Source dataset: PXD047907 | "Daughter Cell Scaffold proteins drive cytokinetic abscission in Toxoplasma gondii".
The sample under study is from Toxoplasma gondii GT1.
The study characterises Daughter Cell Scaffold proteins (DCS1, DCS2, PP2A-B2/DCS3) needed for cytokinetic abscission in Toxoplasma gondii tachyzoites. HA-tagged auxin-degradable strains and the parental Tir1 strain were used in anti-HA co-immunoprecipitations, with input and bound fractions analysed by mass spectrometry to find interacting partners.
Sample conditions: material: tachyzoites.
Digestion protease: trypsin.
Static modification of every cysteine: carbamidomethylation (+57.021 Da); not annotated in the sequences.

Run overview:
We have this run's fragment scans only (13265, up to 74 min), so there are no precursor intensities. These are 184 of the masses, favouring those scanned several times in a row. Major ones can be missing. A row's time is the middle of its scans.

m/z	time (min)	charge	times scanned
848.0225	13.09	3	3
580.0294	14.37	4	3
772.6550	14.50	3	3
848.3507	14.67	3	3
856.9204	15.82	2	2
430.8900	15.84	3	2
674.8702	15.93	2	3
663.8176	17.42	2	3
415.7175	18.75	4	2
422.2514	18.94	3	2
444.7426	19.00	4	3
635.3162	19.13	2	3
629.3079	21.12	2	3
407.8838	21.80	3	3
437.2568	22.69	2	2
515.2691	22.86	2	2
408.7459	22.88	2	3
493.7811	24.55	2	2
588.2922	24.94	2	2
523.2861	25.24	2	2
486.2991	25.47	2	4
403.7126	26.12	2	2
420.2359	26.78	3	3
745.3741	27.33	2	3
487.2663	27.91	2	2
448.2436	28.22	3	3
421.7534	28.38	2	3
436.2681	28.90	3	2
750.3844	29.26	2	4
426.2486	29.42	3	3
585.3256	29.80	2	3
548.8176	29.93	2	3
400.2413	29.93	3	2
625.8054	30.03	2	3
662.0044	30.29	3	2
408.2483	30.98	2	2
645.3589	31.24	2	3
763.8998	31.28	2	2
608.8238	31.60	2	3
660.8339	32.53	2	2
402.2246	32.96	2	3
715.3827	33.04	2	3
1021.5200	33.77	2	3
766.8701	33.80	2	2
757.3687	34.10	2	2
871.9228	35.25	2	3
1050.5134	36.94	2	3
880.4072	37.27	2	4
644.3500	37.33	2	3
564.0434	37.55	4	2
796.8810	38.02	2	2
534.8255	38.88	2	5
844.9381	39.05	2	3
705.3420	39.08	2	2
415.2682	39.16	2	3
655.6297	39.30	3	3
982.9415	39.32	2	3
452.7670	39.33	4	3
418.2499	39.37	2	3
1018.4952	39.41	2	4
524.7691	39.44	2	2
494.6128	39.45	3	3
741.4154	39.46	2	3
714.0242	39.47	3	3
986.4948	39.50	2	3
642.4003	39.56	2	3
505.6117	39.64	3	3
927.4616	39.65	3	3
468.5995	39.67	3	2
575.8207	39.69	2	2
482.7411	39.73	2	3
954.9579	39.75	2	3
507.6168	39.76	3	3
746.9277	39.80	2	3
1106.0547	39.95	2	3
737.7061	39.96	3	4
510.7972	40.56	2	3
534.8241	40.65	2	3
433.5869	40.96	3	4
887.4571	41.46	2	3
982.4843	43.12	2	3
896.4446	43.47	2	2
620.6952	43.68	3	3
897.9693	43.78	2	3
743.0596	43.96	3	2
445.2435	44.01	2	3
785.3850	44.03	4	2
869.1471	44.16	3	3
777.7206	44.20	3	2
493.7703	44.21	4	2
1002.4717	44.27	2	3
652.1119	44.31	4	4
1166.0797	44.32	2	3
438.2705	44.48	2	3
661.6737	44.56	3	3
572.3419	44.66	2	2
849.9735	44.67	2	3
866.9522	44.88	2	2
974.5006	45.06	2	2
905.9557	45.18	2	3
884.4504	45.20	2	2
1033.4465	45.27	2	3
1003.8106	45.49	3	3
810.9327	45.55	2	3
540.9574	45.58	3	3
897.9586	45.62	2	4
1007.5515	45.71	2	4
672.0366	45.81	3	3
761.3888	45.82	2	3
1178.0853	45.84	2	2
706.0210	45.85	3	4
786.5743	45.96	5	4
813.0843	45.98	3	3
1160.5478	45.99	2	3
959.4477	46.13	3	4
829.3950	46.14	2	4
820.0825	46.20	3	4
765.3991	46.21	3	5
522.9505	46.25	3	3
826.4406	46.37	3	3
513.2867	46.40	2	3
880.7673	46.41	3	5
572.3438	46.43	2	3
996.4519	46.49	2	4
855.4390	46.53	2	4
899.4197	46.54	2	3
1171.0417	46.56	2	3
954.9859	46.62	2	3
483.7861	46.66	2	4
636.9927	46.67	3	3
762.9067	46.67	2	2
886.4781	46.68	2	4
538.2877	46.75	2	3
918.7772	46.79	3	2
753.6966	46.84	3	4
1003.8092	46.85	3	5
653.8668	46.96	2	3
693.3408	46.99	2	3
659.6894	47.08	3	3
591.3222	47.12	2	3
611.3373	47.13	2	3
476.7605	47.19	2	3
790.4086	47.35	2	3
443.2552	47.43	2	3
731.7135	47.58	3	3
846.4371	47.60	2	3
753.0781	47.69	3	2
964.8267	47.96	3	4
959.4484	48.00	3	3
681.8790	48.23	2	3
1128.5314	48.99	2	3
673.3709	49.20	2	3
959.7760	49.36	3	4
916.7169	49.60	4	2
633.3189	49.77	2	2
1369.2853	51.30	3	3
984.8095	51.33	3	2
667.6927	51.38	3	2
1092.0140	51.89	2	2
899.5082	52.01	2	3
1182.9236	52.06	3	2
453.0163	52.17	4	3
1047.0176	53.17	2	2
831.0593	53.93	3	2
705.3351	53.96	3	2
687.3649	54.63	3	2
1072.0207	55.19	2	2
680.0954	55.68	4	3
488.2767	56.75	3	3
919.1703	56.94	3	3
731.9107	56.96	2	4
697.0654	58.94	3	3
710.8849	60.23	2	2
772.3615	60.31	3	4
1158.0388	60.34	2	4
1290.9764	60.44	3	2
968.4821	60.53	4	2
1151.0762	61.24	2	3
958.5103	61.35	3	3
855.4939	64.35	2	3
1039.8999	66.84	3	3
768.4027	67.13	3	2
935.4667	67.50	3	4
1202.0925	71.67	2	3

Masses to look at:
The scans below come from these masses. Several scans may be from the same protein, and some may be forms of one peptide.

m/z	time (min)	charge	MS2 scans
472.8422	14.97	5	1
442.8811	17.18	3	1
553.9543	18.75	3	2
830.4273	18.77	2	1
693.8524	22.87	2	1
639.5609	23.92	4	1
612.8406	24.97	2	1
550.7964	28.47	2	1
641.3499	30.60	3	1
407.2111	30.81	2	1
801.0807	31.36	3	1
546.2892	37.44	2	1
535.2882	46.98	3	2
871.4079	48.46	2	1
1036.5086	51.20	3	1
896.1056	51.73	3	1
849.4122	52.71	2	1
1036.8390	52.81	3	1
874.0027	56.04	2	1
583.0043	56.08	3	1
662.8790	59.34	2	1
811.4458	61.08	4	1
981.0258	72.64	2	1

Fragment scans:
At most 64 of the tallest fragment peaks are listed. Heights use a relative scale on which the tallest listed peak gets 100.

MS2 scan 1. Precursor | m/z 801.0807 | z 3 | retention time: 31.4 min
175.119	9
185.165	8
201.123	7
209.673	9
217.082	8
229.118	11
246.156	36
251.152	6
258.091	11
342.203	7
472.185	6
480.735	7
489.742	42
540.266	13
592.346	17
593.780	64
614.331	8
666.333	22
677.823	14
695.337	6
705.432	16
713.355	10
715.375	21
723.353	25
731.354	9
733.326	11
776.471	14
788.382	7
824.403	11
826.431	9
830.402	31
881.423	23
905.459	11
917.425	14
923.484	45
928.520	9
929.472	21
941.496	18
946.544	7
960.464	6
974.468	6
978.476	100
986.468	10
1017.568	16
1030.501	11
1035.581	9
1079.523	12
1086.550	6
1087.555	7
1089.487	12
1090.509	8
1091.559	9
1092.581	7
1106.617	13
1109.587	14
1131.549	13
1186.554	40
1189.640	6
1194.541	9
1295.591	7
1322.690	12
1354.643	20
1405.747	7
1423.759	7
Peak identities: y1 at 175.119, y2 at 246.156, y6 at 666.333, y7 at 723.353, y8 at 824.403, y9 at 881.423, y10 at 978.476, y10++ at 489.742, y11 at 1079.523, y11++ at 540.266, y12 at 1194.541, y13 at 1295.591, y21++ at 1030.501, b2 at 229.118, b3 at 342.203, b5 at 592.346, b6 at 705.432, b7 at 776.471, b10 at 1035.581, b11 at 1106.617, b13 at 1322.690, b14 at 1423.759, y10-H2O at 960.464, y10-H2O++ at 480.735, b9-H2O at 946.544, b10-H2O at 1017.568, b14-H2O at 1405.747, a2 at 201.123, int(TD) at 217.082, int(LH) at 251.152
Candidate sequences:
1) EVLLHIASTAATDTPGTGPAHDAR (very high)
From: RNA helicase-1 (TGGT1_210370, S7UNR8)

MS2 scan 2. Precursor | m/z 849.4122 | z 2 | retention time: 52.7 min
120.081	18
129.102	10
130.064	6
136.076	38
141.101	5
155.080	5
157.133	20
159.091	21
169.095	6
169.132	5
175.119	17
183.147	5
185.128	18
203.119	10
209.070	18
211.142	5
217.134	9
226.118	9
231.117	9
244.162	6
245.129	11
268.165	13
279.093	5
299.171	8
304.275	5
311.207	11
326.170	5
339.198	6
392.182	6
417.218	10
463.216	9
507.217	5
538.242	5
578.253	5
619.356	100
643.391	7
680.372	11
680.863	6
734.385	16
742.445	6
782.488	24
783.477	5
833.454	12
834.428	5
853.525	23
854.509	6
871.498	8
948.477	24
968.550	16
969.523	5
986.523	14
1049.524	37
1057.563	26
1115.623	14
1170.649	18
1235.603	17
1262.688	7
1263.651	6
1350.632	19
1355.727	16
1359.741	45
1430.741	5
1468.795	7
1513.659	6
Peak identities: y1 at 175.119, y5 at 619.356, y6 at 734.385, y7 at 833.454, y8 at 948.477, y9 at 1049.524, y10 at 1235.603, y11 at 1350.632, b2 at 185.128, b4 at 463.216, a2 at 157.133, int(LYD) at 392.182, imm(F) at 120.081, imm(Y) at 136.076, imm(W) at 159.091
Candidate sequences:
1) ALYDWTDVDPSFLR (very high)
From: Actin like protein ALP2a (TGGT1_258050, S7WER0)

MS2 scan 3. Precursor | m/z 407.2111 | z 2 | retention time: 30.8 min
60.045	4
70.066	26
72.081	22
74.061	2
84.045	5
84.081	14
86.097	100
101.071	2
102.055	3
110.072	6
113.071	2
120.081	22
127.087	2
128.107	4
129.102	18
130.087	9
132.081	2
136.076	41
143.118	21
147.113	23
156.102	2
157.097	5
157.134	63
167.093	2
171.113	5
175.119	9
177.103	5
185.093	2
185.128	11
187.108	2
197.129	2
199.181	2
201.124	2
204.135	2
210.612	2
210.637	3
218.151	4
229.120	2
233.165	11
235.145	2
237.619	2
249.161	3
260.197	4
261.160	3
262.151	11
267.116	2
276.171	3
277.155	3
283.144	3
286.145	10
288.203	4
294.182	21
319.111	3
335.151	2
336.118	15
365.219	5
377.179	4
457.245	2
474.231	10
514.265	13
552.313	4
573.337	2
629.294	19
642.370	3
Peak identities: y1 at 147.113, y2 at 294.182, y3 at 457.245, y4 at 514.265, y5 at 629.294, b2 at 185.128, y1-H2O at 129.102, y1-NH3 at 130.087, y2-H2O at 276.171, y2-NH3 at 277.155, a2 at 157.134, int(LD-CO) at 201.124, int(LD) at 229.120, int(DGY) at 336.118, imm(K-NH3) at 84.081, imm(L/I) at 86.097, imm(F) at 120.081, imm(Y) at 136.076
Candidate sequences:
1) ALDGYFK (very high)
From: C3H1-type domain-containing protein (TGGT1_306400, S7UHB0)

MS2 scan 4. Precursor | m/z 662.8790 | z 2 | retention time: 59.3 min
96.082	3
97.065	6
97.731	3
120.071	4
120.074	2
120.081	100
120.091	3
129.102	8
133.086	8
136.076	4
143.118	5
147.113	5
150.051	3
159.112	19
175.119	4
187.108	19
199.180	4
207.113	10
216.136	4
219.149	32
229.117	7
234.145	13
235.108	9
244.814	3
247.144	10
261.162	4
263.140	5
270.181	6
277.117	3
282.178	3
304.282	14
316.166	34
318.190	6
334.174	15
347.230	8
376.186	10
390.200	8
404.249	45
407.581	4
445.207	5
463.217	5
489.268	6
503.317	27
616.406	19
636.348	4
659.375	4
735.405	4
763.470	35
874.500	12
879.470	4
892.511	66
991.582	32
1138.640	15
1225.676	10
Peak identities: y1 at 147.113, y2 at 234.145, y3 at 347.230, y4 at 404.249, y5 at 503.317, y6 at 616.406, y7 at 763.470, y8 at 892.511, y9 at 991.582, y10 at 1138.640, y11 at 1225.676, b2 at 187.108, b3 at 334.174, y1-H2O at 129.102, y2-H2O at 216.136, y8-H2O at 874.500, b3-H2O at 316.166, a2 at 159.112, int(SF-CO) at 207.113, int(FV-CO) at 219.149, int(VE) at 229.117, int(SF) at 235.108, int(FV) at 247.144, int(FL) at 261.162, int(LVG) at 270.181, int(EF) at 277.117, int(FVE) at 376.186, int(EFL) at 390.200, int(SFVE) at 463.217, int(VEFL) at 489.268, imm(F) at 120.081
Candidate sequences:
1) VSFVEFLVGLSK (very high)
From: EF-hand domain-containing protein (TGGT1_213800, A0A125YFW7)

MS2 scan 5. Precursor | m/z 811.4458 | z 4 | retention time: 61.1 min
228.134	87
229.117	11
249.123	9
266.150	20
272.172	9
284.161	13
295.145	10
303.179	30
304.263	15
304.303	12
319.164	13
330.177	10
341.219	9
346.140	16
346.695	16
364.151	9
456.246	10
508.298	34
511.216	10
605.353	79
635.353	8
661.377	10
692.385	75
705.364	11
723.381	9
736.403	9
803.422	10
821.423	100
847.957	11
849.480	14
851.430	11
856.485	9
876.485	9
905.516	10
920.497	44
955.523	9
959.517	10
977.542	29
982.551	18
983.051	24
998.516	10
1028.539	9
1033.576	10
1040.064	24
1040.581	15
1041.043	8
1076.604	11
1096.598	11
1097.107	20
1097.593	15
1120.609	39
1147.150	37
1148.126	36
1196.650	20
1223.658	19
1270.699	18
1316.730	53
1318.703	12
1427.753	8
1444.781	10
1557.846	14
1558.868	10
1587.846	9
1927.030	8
Peak identities: y4 at 508.298, y5 at 605.353, y5++ at 303.179, y6 at 692.385, y6++ at 346.695, y7 at 821.423, y8 at 920.497, y9 at 1033.576, y10 at 1120.609, y12 at 1316.730, y13 at 1444.781, y14 at 1557.846, y15++ at 847.957, y18++ at 982.551, y19++ at 1040.064, y20++ at 1096.598, y21++ at 1147.150, y22++ at 1196.650, b2 at 228.134, b3 at 341.219, b4 at 456.246, b7 at 851.430, b17 at 1927.030, y7-H2O at 803.422, y13-NH3 at 1427.753, b17-NH3++ at 955.523, int(ID) at 229.117, int(TF) at 249.123, int(PVS-H2O) at 266.150, int(PVS) at 284.161, int(FF) at 295.145, int(DTF-H2O) at 346.140, int(DTF) at 364.151, int(DTFF) at 511.216, y18++ isotope at 983.051, y20++ isotope at 1097.107
Candidate sequences:
1) INIDTFFVTLDGIVHLQPVSLVESPPVHR (very high)
From: RNA helicase-1 (TGGT1_210370, S7UNR8)

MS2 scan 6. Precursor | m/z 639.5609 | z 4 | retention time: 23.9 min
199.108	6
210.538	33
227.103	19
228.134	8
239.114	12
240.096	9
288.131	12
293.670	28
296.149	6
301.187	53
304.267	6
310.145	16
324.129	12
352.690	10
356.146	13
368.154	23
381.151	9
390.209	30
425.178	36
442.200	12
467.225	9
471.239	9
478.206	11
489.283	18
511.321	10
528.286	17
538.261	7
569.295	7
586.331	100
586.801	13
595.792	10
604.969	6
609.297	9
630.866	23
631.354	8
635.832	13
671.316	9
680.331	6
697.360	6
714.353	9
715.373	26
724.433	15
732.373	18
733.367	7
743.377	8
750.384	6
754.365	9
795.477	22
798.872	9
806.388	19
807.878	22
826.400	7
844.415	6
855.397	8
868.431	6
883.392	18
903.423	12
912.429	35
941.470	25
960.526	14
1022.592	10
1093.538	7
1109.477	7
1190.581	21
Peak identities: y3 at 390.209, y4 at 489.283, y5 at 586.331, y5++ at 293.670, y6 at 715.373, y7 at 844.415, y8 at 941.470, y8++ at 471.239, y13++ at 806.388, y15++ at 912.429, b3 at 324.129, b4 at 425.178, b6++ at 310.145, b7 at 732.373, b14++ at 807.878, y6-H2O at 697.360, y7-H2O at 826.400, y14-NH3++ at 855.397, y15-H2O++ at 903.423, b7-H2O at 714.353, b14-H2O++ at 798.872, int(TP) at 199.108, int(EP) at 227.103, int(HT) at 239.114, int(EPE) at 356.146, int(EHT) at 368.154
Candidate sequences:
1) GEHTPPLPDERQQEPEEPVSQR (very high)
From: Dense granule protein 2 (GRA2, P13404)

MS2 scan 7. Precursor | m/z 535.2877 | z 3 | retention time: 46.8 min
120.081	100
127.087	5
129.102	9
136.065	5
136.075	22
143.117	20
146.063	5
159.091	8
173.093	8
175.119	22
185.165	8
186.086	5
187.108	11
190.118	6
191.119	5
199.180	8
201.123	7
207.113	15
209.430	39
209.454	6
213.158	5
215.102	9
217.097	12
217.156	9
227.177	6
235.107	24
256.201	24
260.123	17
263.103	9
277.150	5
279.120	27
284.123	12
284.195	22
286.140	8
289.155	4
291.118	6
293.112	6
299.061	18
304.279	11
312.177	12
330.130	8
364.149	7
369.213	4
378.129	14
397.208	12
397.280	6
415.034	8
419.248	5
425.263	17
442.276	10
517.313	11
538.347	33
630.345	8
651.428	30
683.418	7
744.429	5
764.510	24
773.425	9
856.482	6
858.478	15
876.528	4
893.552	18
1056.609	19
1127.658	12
Peak identities: y1 at 175.119, y2 at 312.177, y3 at 425.263, y4 at 538.347, y5 at 651.428, y6 at 764.510, y7 at 893.552, y8 at 1056.609, y9 at 1127.658, b2 at 263.103, b3 at 378.129, y7-NH3 at 876.528, a2 at 235.107, int(DV-CO) at 187.108, int(LL-CO) at 199.180, int(DV) at 215.102, int(LL) at 227.177, int(DVA) at 286.140, int(YE) at 293.112, int(DDV) at 330.130, int(AYE) at 364.149, imm(F) at 120.081, imm(Y) at 136.075
Candidate sequences:
1) FDDVAYELLLLHR (very high)
From: RNA helicase-1 (TGGT1_210370, S7UNR8)

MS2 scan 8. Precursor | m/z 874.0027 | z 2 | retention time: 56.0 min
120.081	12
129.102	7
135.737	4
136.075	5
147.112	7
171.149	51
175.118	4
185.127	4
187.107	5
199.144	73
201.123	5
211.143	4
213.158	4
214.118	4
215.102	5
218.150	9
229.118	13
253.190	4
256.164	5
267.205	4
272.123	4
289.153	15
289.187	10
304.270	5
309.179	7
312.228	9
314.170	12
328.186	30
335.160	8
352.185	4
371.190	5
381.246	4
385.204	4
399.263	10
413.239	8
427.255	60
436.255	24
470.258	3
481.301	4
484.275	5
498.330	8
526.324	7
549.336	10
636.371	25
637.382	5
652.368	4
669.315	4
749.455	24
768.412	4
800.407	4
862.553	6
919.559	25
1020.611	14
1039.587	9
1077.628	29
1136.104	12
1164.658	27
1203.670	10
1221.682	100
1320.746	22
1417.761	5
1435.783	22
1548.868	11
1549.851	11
Peak identities: y1 at 147.112, y2 at 218.150, y3 at 289.187, y4 at 436.255, y5 at 549.336, y6 at 636.371, y7 at 749.455, y9 at 919.559, y10 at 1020.611, y11 at 1077.628, y12 at 1164.658, y13 at 1221.682, y14 at 1320.746, y15 at 1435.783, y16 at 1548.868, b2 at 199.144, b3 at 312.228, b4 at 427.255, b5 at 526.324, y1-H2O at 129.102, y2-NH3 at 201.123, y13-H2O at 1203.670, y15-H2O at 1417.761, b7-H2O at 652.368, a2 at 171.149, a4 at 399.263, a5 at 498.330, int(DV-CO) at 187.107, int(VL) at 213.158, int(DV) at 215.102, int(LD) at 229.118, int(DVG) at 272.123, int(VLD) at 328.186, imm(F) at 120.081
Candidate sequences:
1) VVLDVGSGTGILSLFAAK (very high)
From: Histone arginine methyltransferase PRMT1 (TGGT1_219520, A0A125YYW7)

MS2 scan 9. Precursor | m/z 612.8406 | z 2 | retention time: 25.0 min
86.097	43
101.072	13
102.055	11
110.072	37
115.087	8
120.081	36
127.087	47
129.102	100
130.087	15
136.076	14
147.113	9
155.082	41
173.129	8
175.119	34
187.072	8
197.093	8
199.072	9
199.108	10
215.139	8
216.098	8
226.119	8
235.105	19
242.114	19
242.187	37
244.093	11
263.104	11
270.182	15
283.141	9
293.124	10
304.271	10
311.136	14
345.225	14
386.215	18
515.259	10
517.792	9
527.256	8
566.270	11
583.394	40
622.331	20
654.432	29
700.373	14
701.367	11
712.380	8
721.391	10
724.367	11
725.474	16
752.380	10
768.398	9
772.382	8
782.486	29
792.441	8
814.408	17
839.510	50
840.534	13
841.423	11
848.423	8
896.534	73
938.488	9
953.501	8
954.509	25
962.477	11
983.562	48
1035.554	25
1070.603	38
Peak identities: y1 at 175.119, y5 at 583.394, y6 at 654.432, y7 at 725.474, y8 at 782.486, y9 at 839.510, y10 at 896.534, y11 at 983.562, y12 at 1070.603, b2 at 155.082, b3 at 242.114, b4-H2O at 311.136, a2 at 127.087, imm(L/I) at 86.097
Candidate sequences:
1) GPSSGGGAAPVVLR (very high)
From: C3H1-type domain-containing protein (TGGT1_306400, S7UHB0)

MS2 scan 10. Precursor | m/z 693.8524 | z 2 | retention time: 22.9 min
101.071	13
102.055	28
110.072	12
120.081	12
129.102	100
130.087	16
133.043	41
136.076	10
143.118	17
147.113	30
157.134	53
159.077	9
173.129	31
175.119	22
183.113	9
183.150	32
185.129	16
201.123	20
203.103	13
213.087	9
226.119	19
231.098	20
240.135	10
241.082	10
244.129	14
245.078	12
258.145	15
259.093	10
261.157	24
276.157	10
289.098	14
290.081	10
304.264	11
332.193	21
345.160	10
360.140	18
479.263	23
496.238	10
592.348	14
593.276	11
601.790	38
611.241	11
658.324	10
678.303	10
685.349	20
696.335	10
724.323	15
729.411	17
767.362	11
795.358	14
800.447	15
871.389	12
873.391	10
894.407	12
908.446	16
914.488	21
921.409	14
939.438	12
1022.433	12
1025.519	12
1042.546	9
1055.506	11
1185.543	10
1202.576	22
Peak identities: y1 at 147.113, y2 at 261.157, y3 at 332.193, y4 at 479.263, y5 at 592.348, y6 at 729.411, y7 at 800.447, y8 at 914.488, y9 at 1042.546, y10 at 1202.576, y10++ at 601.790, b2 at 185.129, b3 at 345.160, b7 at 795.358, b8 at 908.446, b9 at 1055.506, y1-H2O at 129.102, y1-NH3 at 130.087, y2-NH3 at 244.129, y9-NH3 at 1025.519, y10-NH3 at 1185.543, y10-NH3++ at 593.276, a2 at 157.134, a7 at 767.362, precursor-NH3++ at 685.349, int(CQ) at 289.098, imm(Q) at 101.071, imm(H) at 110.072, imm(F) at 120.081, imm(C(cam)) at 133.043
Candidate sequences:
1) AICQNAHLFANK (very high)
From: Histone arginine methyltransferase PRMT1 (TGGT1_219520, A0A125YYW7)

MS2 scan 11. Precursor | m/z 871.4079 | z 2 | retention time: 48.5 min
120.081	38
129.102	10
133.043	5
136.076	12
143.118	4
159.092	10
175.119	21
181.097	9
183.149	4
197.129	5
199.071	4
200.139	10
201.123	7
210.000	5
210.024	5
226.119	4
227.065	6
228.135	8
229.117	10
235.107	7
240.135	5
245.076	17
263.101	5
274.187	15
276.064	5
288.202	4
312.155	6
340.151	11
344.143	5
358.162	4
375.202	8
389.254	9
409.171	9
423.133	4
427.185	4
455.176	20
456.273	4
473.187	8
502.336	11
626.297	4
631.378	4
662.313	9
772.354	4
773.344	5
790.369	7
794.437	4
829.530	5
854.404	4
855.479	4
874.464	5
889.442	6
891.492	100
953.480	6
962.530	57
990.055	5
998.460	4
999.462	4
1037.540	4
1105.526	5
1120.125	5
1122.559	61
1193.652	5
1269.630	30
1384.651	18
Peak identities: y1 at 175.119, y2 at 288.202, y3 at 389.254, y4 at 502.336, y5 at 631.378, y6 at 794.437, y7 at 891.492, y8 at 962.530, y9 at 1122.559, y10 at 1269.630, y11 at 1384.651, b2 at 245.076, b3 at 358.162, b4 at 473.187, y7-NH3 at 874.464, y9-NH3 at 1105.526, b2-H2O at 227.065, b3-H2O at 340.151, b4-H2O at 455.176, int(DL-CO) at 201.123, int(DL) at 229.117, int(DF-CO) at 235.107, int(DF) at 263.101, int(DLD) at 344.143, int(DFC) at 423.133, imm(F) at 120.081, imm(C(cam)) at 133.043, imm(Y) at 136.076
Candidate sequences:
1) EDLDFCAPYEITLR (very high)
From: Histone arginine methyltransferase PRMT1 (TGGT1_219520, A0A125YYW7)

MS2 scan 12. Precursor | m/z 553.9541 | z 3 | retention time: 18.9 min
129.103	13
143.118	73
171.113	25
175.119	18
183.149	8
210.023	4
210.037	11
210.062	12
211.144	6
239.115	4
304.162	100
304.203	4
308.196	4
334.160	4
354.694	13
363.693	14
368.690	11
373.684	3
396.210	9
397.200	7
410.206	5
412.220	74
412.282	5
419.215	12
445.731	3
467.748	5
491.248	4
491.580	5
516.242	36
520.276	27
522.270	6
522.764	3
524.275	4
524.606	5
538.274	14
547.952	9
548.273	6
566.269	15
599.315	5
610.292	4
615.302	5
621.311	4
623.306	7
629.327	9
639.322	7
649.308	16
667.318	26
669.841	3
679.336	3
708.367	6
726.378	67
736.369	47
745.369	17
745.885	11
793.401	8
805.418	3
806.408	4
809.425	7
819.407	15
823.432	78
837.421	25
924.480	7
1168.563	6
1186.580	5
Peak identities: y1 at 175.119, y2 at 304.162, y4 at 516.242, y5 at 629.327, y6 at 726.378, y6++ at 363.693, y7 at 823.432, y7++ at 412.220, y8 at 924.480, y14++ at 745.369, b2 at 171.113, b7 at 599.315, b8 at 736.369, b8++ at 368.690, b9 at 837.421, b9++ at 419.215, y6-H2O at 708.367, y7-H2O at 805.418, y7-NH3 at 806.408, y9-H2O++ at 522.270, y9-NH3++ at 522.764, y11-H2O++ at 615.302, b9-H2O at 819.407, b9-H2O++ at 410.206, b14-H2O++ at 669.841, a2 at 143.118, a9 at 809.425, precursor-H2O+++ at 547.952, precursor-NH3+++ at 548.273, int(PL-CO) at 183.149, int(PL) at 211.144, int(HT) at 239.115, int(PPL) at 308.196, int(PPLPD) at 520.276
Candidate sequences:
1) AVGGKGEHTPPLPDER (very high)
From: Dense granule protein 2 (GRA2, P13404)

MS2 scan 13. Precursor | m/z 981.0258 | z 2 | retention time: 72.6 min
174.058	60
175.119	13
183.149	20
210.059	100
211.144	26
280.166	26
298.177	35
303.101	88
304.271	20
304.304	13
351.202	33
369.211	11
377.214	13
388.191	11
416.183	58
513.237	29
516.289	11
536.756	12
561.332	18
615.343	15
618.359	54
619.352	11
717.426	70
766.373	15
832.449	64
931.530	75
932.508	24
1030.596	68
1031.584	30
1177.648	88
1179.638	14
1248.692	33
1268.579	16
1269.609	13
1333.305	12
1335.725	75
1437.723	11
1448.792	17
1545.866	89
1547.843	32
Peak identities: y1 at 175.119, y3 at 377.214, y5 at 561.332, y6 at 618.359, y7 at 717.426, y8 at 832.449, y9 at 931.530, y10 at 1030.596, y11 at 1177.648, y12 at 1248.692, y13 at 1335.725, y14 at 1448.792, y15 at 1545.866, b1 at 174.058, b2 at 303.101, b3 at 416.183, b4 at 513.237, b7-H2O at 766.373, a3 at 388.191, int(LP-CO) at 183.149, int(LP) at 211.144, int(PLS-H2O) at 280.166, int(PLS) at 298.177, int(PLSA) at 369.211
Candidate sequences:
1) (ac)-MELPLSAFVVDVGALTTR (very high)
From: Actin like protein ALP2a (TGGT1_258050, S7WER0)

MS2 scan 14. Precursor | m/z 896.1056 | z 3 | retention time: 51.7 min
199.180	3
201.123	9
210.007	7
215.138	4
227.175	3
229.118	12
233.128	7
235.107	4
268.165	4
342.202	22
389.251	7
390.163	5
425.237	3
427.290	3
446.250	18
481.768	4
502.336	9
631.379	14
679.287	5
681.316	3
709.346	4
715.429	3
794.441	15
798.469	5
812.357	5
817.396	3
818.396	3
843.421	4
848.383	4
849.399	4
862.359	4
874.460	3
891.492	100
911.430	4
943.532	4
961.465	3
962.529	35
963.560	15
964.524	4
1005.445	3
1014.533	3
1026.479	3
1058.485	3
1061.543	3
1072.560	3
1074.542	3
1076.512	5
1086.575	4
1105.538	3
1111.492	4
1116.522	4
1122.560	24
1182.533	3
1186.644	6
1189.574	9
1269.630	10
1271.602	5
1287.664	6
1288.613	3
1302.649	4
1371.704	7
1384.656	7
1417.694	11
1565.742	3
Against scan 11, this peptide measures about 944.49 Da heavier. The peaks in common include scan 11's y4, y5, y6, y7, y8, y9, y10 and y11. Moved by the same mass: scan 11's b2 to 1189.574 (b10 here), b3 to 1302.649 (b11 here), b4 to 1417.694 (b12 here).
Peak identities: y3 at 389.251, y4 at 502.336, y5 at 631.379, y6 at 794.441, y7 at 891.492, y7++ at 446.250, y8 at 962.529, y8++ at 481.768, y9 at 1122.560, y10 at 1269.630, y11 at 1384.656, y18++ at 1116.522, b2 at 229.118, b3 at 342.202, b9 at 1074.542, b10 at 1189.574, b11 at 1302.649, b12 at 1417.694, b12++ at 709.346, y7-NH3 at 874.460, y9-NH3 at 1105.538, a2 at 201.123, int(LL-CO) at 199.180, int(LT) at 215.138, int(LL) at 227.175, int(PYE) at 390.163
Candidate sequences:
1) LDLLTCTKEDLDFCAPYEITLR (very high)
From: Histone arginine methyltransferase PRMT1 (TGGT1_219520, A0A125YYW7)

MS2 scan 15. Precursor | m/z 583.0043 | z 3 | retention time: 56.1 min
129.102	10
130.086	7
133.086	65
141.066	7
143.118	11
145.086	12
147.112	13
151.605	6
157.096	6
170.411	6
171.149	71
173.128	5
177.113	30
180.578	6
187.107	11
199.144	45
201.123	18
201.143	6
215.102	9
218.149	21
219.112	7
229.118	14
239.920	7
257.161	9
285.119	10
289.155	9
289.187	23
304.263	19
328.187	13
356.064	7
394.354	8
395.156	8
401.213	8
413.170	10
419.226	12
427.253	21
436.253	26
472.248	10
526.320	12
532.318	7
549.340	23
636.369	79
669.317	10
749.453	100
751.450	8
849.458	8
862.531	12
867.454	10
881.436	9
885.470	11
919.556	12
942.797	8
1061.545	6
Same neutral mass as scan 8, at another charge and at about the same time. Recurring here: scan 8's y1, y2, y3, y4, y5, y6, y7 and y9.
Peak identities: y1 at 147.112, y2 at 218.149, y3 at 289.187, y4 at 436.253, y5 at 549.340, y6 at 636.369, y7 at 749.453, y8 at 862.531, y9 at 919.556, b2 at 199.144, b4 at 427.253, b5 at 526.320, b10 at 885.470, y1-H2O at 129.102, y1-NH3 at 130.086, y2-NH3 at 201.123, y4-NH3 at 419.226, y5-NH3 at 532.318, b10-H2O at 867.454, a2 at 171.149, int(VG) at 157.096, int(DV-CO) at 187.107, int(DV) at 215.102, int(FA) at 219.112, int(LD) at 229.118, int(VLD) at 328.187
Candidate sequences:
1) VVLDVGSGTGILSLFAAK (very high)
From: Histone arginine methyltransferase PRMT1 (TGGT1_219520, A0A125YYW7)

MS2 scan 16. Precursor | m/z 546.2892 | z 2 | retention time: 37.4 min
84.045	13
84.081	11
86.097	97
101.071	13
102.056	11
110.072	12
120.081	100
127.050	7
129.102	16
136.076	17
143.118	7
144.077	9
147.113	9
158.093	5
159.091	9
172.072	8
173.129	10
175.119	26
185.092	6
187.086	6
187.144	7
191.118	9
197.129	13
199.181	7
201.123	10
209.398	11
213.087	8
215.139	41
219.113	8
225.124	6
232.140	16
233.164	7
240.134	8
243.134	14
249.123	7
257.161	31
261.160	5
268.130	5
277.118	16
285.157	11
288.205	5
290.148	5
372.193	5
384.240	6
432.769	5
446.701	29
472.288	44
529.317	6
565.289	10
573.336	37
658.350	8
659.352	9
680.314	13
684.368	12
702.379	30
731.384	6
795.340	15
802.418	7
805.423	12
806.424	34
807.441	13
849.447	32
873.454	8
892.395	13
Peak identities: y1 at 175.119, y2 at 288.205, y4 at 472.288, y5 at 573.336, y6 at 702.379, y7 at 849.447, b2 at 243.134, y1-NH3 at 158.093, y6-H2O at 684.368, b2-H2O at 225.124, b3-H2O at 372.193, a1 at 102.056, a2 at 215.139, int(SL-CO) at 173.129, int(PS) at 185.092, int(SL) at 201.123, int(LF-CO) at 233.164, int(FE-CO) at 249.123, int(LF) at 261.160, int(FE) at 277.118, imm(E-H2O) at 84.045, imm(L/I) at 86.097, imm(F) at 120.081
Candidate sequences:
1) ELFETPSLR (very high)
From: ATPase ASNA1 homolog (TGGT1_231190, S7WB11)

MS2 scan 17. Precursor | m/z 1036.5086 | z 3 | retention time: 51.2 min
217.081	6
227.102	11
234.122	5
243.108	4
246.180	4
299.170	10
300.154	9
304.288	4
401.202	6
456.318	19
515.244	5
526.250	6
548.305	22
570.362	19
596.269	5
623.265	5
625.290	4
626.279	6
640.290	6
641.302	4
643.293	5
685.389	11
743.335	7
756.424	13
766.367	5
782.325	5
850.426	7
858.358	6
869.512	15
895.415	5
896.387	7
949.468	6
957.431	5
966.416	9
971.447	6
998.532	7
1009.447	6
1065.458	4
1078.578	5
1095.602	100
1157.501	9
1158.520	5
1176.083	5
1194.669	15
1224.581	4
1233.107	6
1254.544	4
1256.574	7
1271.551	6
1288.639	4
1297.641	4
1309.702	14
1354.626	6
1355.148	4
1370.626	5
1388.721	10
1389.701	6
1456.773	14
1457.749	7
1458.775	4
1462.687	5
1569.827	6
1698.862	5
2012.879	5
Peak identities: y2 at 246.180, y4 at 456.318, y5 at 570.362, y6 at 685.389, y7 at 756.424, y8 at 869.512, y9 at 998.532, y10 at 1095.602, y10++ at 548.305, y11 at 1194.669, y12 at 1309.702, y13 at 1456.773, y14 at 1569.827, y15 at 1698.862, y21++ at 1176.083, y22++ at 1233.107, b3 at 300.154, b4 at 401.202, b5 at 515.244, b6 at 643.293, b17++ at 957.431, y10-NH3 at 1078.578, y22-NH3++ at 1224.581, y23-NH3++ at 1288.639, b6-H2O at 625.290, b6-NH3 at 626.279, b12-H2O at 1254.544, int(DT) at 217.081, int(PE) at 227.102, int(NQ) at 243.108, int(PELAD) at 526.250, int(PELADN) at 640.290
Candidate sequences:
1) ALDTNQNGELDTHELFDVPELADNPLVK (very high)
From: EF-hand domain-containing protein (TGGT1_213800, A0A125YFW7)

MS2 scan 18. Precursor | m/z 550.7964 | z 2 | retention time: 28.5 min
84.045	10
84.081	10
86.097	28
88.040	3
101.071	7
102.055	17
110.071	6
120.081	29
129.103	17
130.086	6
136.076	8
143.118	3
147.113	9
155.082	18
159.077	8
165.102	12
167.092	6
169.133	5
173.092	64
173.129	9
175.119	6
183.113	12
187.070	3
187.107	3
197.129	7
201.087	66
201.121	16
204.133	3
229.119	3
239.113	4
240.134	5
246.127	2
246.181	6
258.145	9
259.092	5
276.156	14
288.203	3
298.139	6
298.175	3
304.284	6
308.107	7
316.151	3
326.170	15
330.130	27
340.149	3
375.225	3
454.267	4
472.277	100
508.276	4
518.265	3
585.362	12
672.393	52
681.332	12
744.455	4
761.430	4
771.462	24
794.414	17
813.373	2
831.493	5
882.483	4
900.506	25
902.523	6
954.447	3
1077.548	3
Peak identities: y1 at 147.113, y2 at 276.156, y3 at 375.225, y4 at 472.277, y5 at 585.362, y6 at 672.393, y7 at 771.462, y8 at 900.506, b2 at 201.087, b3 at 330.130, y1-H2O at 129.103, y1-NH3 at 130.086, y2-H2O at 258.145, y4-H2O at 454.267, a2 at 173.092, int(PV-CO) at 169.133, int(VS) at 187.107, int(PV) at 197.129, int(EV) at 229.119, int(EE) at 259.092, int(EVS-H2O) at 298.139, int(SLP) at 298.175, int(EVS) at 316.151, int(PVE) at 326.170, imm(E-H2O) at 84.045, imm(K-NH3) at 84.081, imm(L/I) at 86.097, imm(E) at 102.055
Candidate sequences:
1) AEEVSLPVEK (very high)
From: Histone arginine methyltransferase PRMT1 (TGGT1_219520, A0A125YYW7)

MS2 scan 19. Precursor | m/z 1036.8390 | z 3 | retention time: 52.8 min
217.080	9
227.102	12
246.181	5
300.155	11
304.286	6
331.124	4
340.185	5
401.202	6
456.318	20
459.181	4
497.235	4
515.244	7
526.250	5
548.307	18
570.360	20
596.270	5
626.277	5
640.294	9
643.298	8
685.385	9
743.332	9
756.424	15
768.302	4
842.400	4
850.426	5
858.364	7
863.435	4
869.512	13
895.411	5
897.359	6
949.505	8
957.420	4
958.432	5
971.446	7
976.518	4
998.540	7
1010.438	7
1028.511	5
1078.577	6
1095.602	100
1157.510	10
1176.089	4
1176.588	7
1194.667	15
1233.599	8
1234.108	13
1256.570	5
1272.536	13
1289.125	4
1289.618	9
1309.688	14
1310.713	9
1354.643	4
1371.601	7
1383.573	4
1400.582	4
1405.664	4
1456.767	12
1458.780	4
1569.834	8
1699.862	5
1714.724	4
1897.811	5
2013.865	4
Relative to scan 17, the neutral mass is about 0.99 Da heavier. Shared peaks include scan 17's y9, y10, y10++, y11, y12, y13, y14 and y21++. Shifted by that mass, divided by the ion's charge: that scan's y22++ to 1233.599.
Peak identities: y2 at 246.181, y4 at 456.318, y5 at 570.360, y6 at 685.385, y7 at 756.424, y8 at 869.512, y9 at 998.540, y10 at 1095.602, y10++ at 548.307, y11 at 1194.667, y12 at 1309.688, y13 at 1456.767, y14 at 1569.834, y21++ at 1176.089, y22++ at 1233.599, y24++ at 1354.643, b3 at 300.155, b4 at 401.202, b5 at 515.244, b6 at 643.298, y10-NH3 at 1078.577, y23-NH3++ at 1289.125, b5-H2O at 497.235, b6-NH3 at 626.277, b17-NH3 at 1897.811, int(DT) at 217.080, int(PE) at 227.102, int(DTN) at 331.124, int(PEL) at 340.185, int(DTNQ) at 459.181, int(PELAD) at 526.250, int(PELADN) at 640.294, y21++ isotope at 1176.588, y22++ isotope at 1234.108, y23-NH3++ isotope at 1289.618
Candidate sequences:
1) ALDTNQN(deam)GELDTHELFDVPELADNPLVK (high)
From: EF-hand domain-containing protein (TGGT1_213800, A0A125YFW7)

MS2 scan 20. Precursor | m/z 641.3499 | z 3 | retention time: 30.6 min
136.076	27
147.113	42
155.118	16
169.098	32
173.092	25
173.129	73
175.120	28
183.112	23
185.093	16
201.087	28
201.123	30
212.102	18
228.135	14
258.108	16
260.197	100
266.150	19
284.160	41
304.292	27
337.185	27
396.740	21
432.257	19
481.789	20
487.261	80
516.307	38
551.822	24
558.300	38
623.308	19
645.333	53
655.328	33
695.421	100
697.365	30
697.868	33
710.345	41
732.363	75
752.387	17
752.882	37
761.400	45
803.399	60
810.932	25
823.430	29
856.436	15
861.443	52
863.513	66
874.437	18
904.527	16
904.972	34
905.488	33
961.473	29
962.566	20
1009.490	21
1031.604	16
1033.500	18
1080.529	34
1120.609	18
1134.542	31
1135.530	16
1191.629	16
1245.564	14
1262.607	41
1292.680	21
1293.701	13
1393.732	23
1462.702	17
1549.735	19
Peak identities: y1 at 147.113, y2 at 260.197, y7 at 904.527, y9 at 1120.609, y10 at 1191.629, y11 at 1292.680, y12 at 1393.732, y12++ at 697.365, y13++ at 761.400, y14++ at 810.932, y16++ at 904.972, b2 at 201.123, y13-H2O++ at 752.387, y13-NH3++ at 752.882, b2-H2O at 183.112, b3-H2O at 284.160, a2 at 173.129, imm(Y) at 136.076, y12++ isotope at 697.868
Candidate sequences:
1) ISTVQTTATDRPIYDIK (very high)
From: Peptidyl-prolyl cis-trans isomerase (TGGT1_270560, A0A125YV50)

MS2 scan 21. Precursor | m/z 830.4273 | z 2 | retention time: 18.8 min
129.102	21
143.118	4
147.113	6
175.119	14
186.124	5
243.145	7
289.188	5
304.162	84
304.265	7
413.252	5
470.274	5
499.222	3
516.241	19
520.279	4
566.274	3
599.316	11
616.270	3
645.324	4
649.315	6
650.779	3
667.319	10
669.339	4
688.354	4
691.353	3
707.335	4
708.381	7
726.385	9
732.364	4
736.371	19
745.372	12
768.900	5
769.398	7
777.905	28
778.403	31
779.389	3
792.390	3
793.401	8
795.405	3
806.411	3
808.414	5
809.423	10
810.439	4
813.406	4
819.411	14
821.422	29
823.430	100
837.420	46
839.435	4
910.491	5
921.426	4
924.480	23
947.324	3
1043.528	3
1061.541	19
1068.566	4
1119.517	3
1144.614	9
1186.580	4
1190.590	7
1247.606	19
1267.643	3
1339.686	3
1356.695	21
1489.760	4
The same neutral mass as scan 12, in a different charge state and at about the same time. Shared peaks include scan 12's b9, y1, y2, y4, y6, y7, y8 and y14++.
Peak identities: y1 at 175.119, y2 at 304.162, y4 at 516.241, y6 at 726.385, y7 at 823.430, y8 at 924.480, y9 at 1061.541, y10 at 1190.590, y11 at 1247.606, y12++ at 688.354, y14++ at 745.372, b5 at 413.252, b6 at 470.274, b7 at 599.316, b8 at 736.371, b9 at 837.420, b12 at 1144.614, b14 at 1356.695, y4-NH3 at 499.222, y7-NH3 at 806.411, y9-H2O at 1043.528, b9-H2O at 819.411, a2 at 143.118, a8 at 708.381, a9 at 809.423, precursor-H2O++ at 821.422, int(GK) at 186.124, int(GGK) at 243.145, int(PPLPD) at 520.279
Candidate sequences:
1) AVGGKGEHTPPLPDER (very high)
From: Dense granule protein 2 (GRA2, P13404)

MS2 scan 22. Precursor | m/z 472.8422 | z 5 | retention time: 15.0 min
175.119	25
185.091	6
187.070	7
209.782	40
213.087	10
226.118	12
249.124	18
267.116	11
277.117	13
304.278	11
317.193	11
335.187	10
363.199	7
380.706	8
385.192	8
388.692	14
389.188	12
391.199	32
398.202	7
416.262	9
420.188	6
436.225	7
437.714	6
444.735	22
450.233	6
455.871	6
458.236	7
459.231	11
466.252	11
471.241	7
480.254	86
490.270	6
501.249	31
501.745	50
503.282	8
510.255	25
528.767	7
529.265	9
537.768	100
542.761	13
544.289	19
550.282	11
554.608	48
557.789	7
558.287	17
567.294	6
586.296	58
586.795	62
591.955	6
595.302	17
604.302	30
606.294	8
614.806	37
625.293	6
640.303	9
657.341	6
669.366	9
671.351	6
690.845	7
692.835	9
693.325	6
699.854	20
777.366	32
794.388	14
Peak identities: y1 at 175.119, y3 at 363.199, y4 at 450.233, y6 at 604.302, y7++ at 380.706, y8++ at 444.735, y9++ at 480.254, y10++ at 537.768, y11++ at 586.296, y11+++ at 391.199, y12++ at 614.806, y13++ at 671.351, y14++ at 699.854, b6 at 657.341, b7 at 794.388, b10++ at 510.255, b12++ at 595.302, y8-NH3++ at 436.225, y9-H2O++ at 471.241, y10-H2O++ at 528.767, y12-NH3++ at 606.294, y14-H2O++ at 690.845, b6-NH3 at 640.303, b7-NH3 at 777.366, b7-H2O++ at 388.692, b7-NH3++ at 389.188, b8-NH3++ at 437.714, b10-H2O++ at 501.249, b10-NH3++ at 501.745, b11-H2O++ at 557.789, b11-NH3++ at 558.287, b12-NH3++ at 586.795, b14-NH3++ at 692.835, int(PD-CO) at 185.091, int(DA) at 187.070, int(PD) at 213.087, int(PAG) at 226.118, int(TAER) at 458.236, y10-H2O++ isotope at 529.265
Candidate sequences:
1) QATAERHPAGLGPDAQRPGSTSR (very high)
From: C3H1-type domain-containing protein (TGGT1_306400, S7UHB0)

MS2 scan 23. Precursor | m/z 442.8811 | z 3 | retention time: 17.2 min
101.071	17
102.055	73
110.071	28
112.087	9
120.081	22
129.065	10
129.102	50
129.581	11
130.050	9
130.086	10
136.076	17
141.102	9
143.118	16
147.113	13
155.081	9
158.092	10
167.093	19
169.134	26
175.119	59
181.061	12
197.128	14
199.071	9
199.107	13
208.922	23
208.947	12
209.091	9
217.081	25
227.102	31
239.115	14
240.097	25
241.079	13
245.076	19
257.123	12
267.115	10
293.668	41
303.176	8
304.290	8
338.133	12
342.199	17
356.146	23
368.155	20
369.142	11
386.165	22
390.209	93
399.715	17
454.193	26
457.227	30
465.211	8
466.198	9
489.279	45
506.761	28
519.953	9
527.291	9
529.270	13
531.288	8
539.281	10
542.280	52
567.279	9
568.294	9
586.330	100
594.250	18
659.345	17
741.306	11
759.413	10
Relative to scan 6, the neutral mass is about 1228.59 Da lighter. The peaks in common include scan 6's y3, y4, y5 and y5++.
Peak identities: y1 at 175.119, y2 at 303.176, y3 at 390.209, y4 at 489.279, y5 at 586.330, y5++ at 293.668, b2 at 257.123, b3 at 386.165, b6 at 741.306, y1-NH3 at 158.092, b2-H2O at 239.115, b2-NH3 at 240.097, b3-H2O at 368.155, b3-NH3 at 369.142, b4-H2O at 465.211, b4-NH3 at 466.198, b5-H2O at 594.250, a1 at 101.071, int(EPE-H2O) at 338.133, int(EPE) at 356.146, imm(E) at 102.055, imm(R-NH3) at 112.087
Candidate sequences:
1) QQEPEEPVSQR (very high)
From: Dense granule protein 2 (GRA2, P13404)

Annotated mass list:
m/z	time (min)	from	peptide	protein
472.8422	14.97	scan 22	QATAERHPAGLGPDAQRPGSTSR	C3H1-type domain-containing protein (S7UHB0)
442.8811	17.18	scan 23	QQEPEEPVSQR	GRA2
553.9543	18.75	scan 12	AVGGKGEHTPPLPDER	GRA2
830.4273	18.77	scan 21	AVGGKGEHTPPLPDER	GRA2
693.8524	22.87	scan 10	AICQNAHLFANK	Histone arginine methyltransferase PRMT1 (A0A125YYW7)
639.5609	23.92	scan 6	GEHTPPLPDERQQEPEEPVSQR	GRA2
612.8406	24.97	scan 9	GPSSGGGAAPVVLR	C3H1-type domain-containing protein (S7UHB0)
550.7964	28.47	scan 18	AEEVSLPVEK	Histone arginine methyltransferase PRMT1 (A0A125YYW7)
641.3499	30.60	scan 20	ISTVQTTATDRPIYDIK	Peptidyl-prolyl cis-trans isomerase (A0A125YV50)
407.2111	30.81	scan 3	ALDGYFK	C3H1-type domain-containing protein (S7UHB0)
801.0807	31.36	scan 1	EVLLHIASTAATDTPGTGPAHDAR	RNA helicase-1 (S7UNR8)
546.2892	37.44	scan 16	ELFETPSLR	ATPase ASNA1 homolog (S7WB11)
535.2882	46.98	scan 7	FDDVAYELLLLHR	RNA helicase-1 (S7UNR8)
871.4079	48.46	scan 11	EDLDFCAPYEITLR	Histone arginine methyltransferase PRMT1 (A0A125YYW7)
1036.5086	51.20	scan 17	ALDTNQNGELDTHELFDVPELADNPLVK	EF-hand domain-containing protein (A0A125YFW7)
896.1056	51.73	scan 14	LDLLTCTKEDLDFCAPYEITLR	Histone arginine methyltransferase PRMT1 (A0A125YYW7)
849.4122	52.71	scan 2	ALYDWTDVDPSFLR	Actin like protein ALP2a (S7WER0)
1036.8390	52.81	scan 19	ALDTNQN(deam)GELDTHELFDVPELADNPLVK	EF-hand domain-containing protein (A0A125YFW7)
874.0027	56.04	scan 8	VVLDVGSGTGILSLFAAK	Histone arginine methyltransferase PRMT1 (A0A125YYW7)
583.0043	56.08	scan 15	VVLDVGSGTGILSLFAAK	Histone arginine methyltransferase PRMT1 (A0A125YYW7)
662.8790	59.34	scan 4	VSFVEFLVGLSK	EF-hand domain-containing protein (A0A125YFW7)
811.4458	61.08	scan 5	INIDTFFVTLDGIVHLQPVSLVESPPVHR	RNA helicase-1 (S7UNR8)
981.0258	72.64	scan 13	(ac)-MELPLSAFVVDVGALTTR	Actin like protein ALP2a (S7WER0)

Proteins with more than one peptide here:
- Scans 1, 5 and 7: 3 peptides of RNA helicase-1 (TGGT1_210370, S7UNR8). These scans cover residues 317-340, 364-392 and 438-450 of its 479 residues.
- Scans 2 and 13: 2 peptides of Actin like protein ALP2a (TGGT1_258050, S7WER0). These scans cover residues 1-18 and 285-298 of its 565 residues.
- Scans 3, 9 and 22: 3 peptides of C3H1-type domain-containing protein (TGGT1_306400, S7UHB0). These scans cover residues 404-426, 1087-1100 and 1336-1342 of its 1403 residues.
- Scans 4, 17 and 19: 2 peptides of EF-hand domain-containing protein (TGGT1_213800, A0A125YFW7). These scans cover residues 36-63 and 77-88 of its 177 residues.
- Scans 6, 12, 21 and 23: 3 peptides of Dense granule protein 2 (GRA2, P13404). These scans cover residues 48-74 of its 185 residues.
- Scans 8, 10, 11, 14, 15 and 18: 5 peptides of Histone arginine methyltransferase PRMT1 (TGGT1_219520, A0A125YYW7). These scans cover residues 98-127, 165-174 and 274-295 of its 392 residues.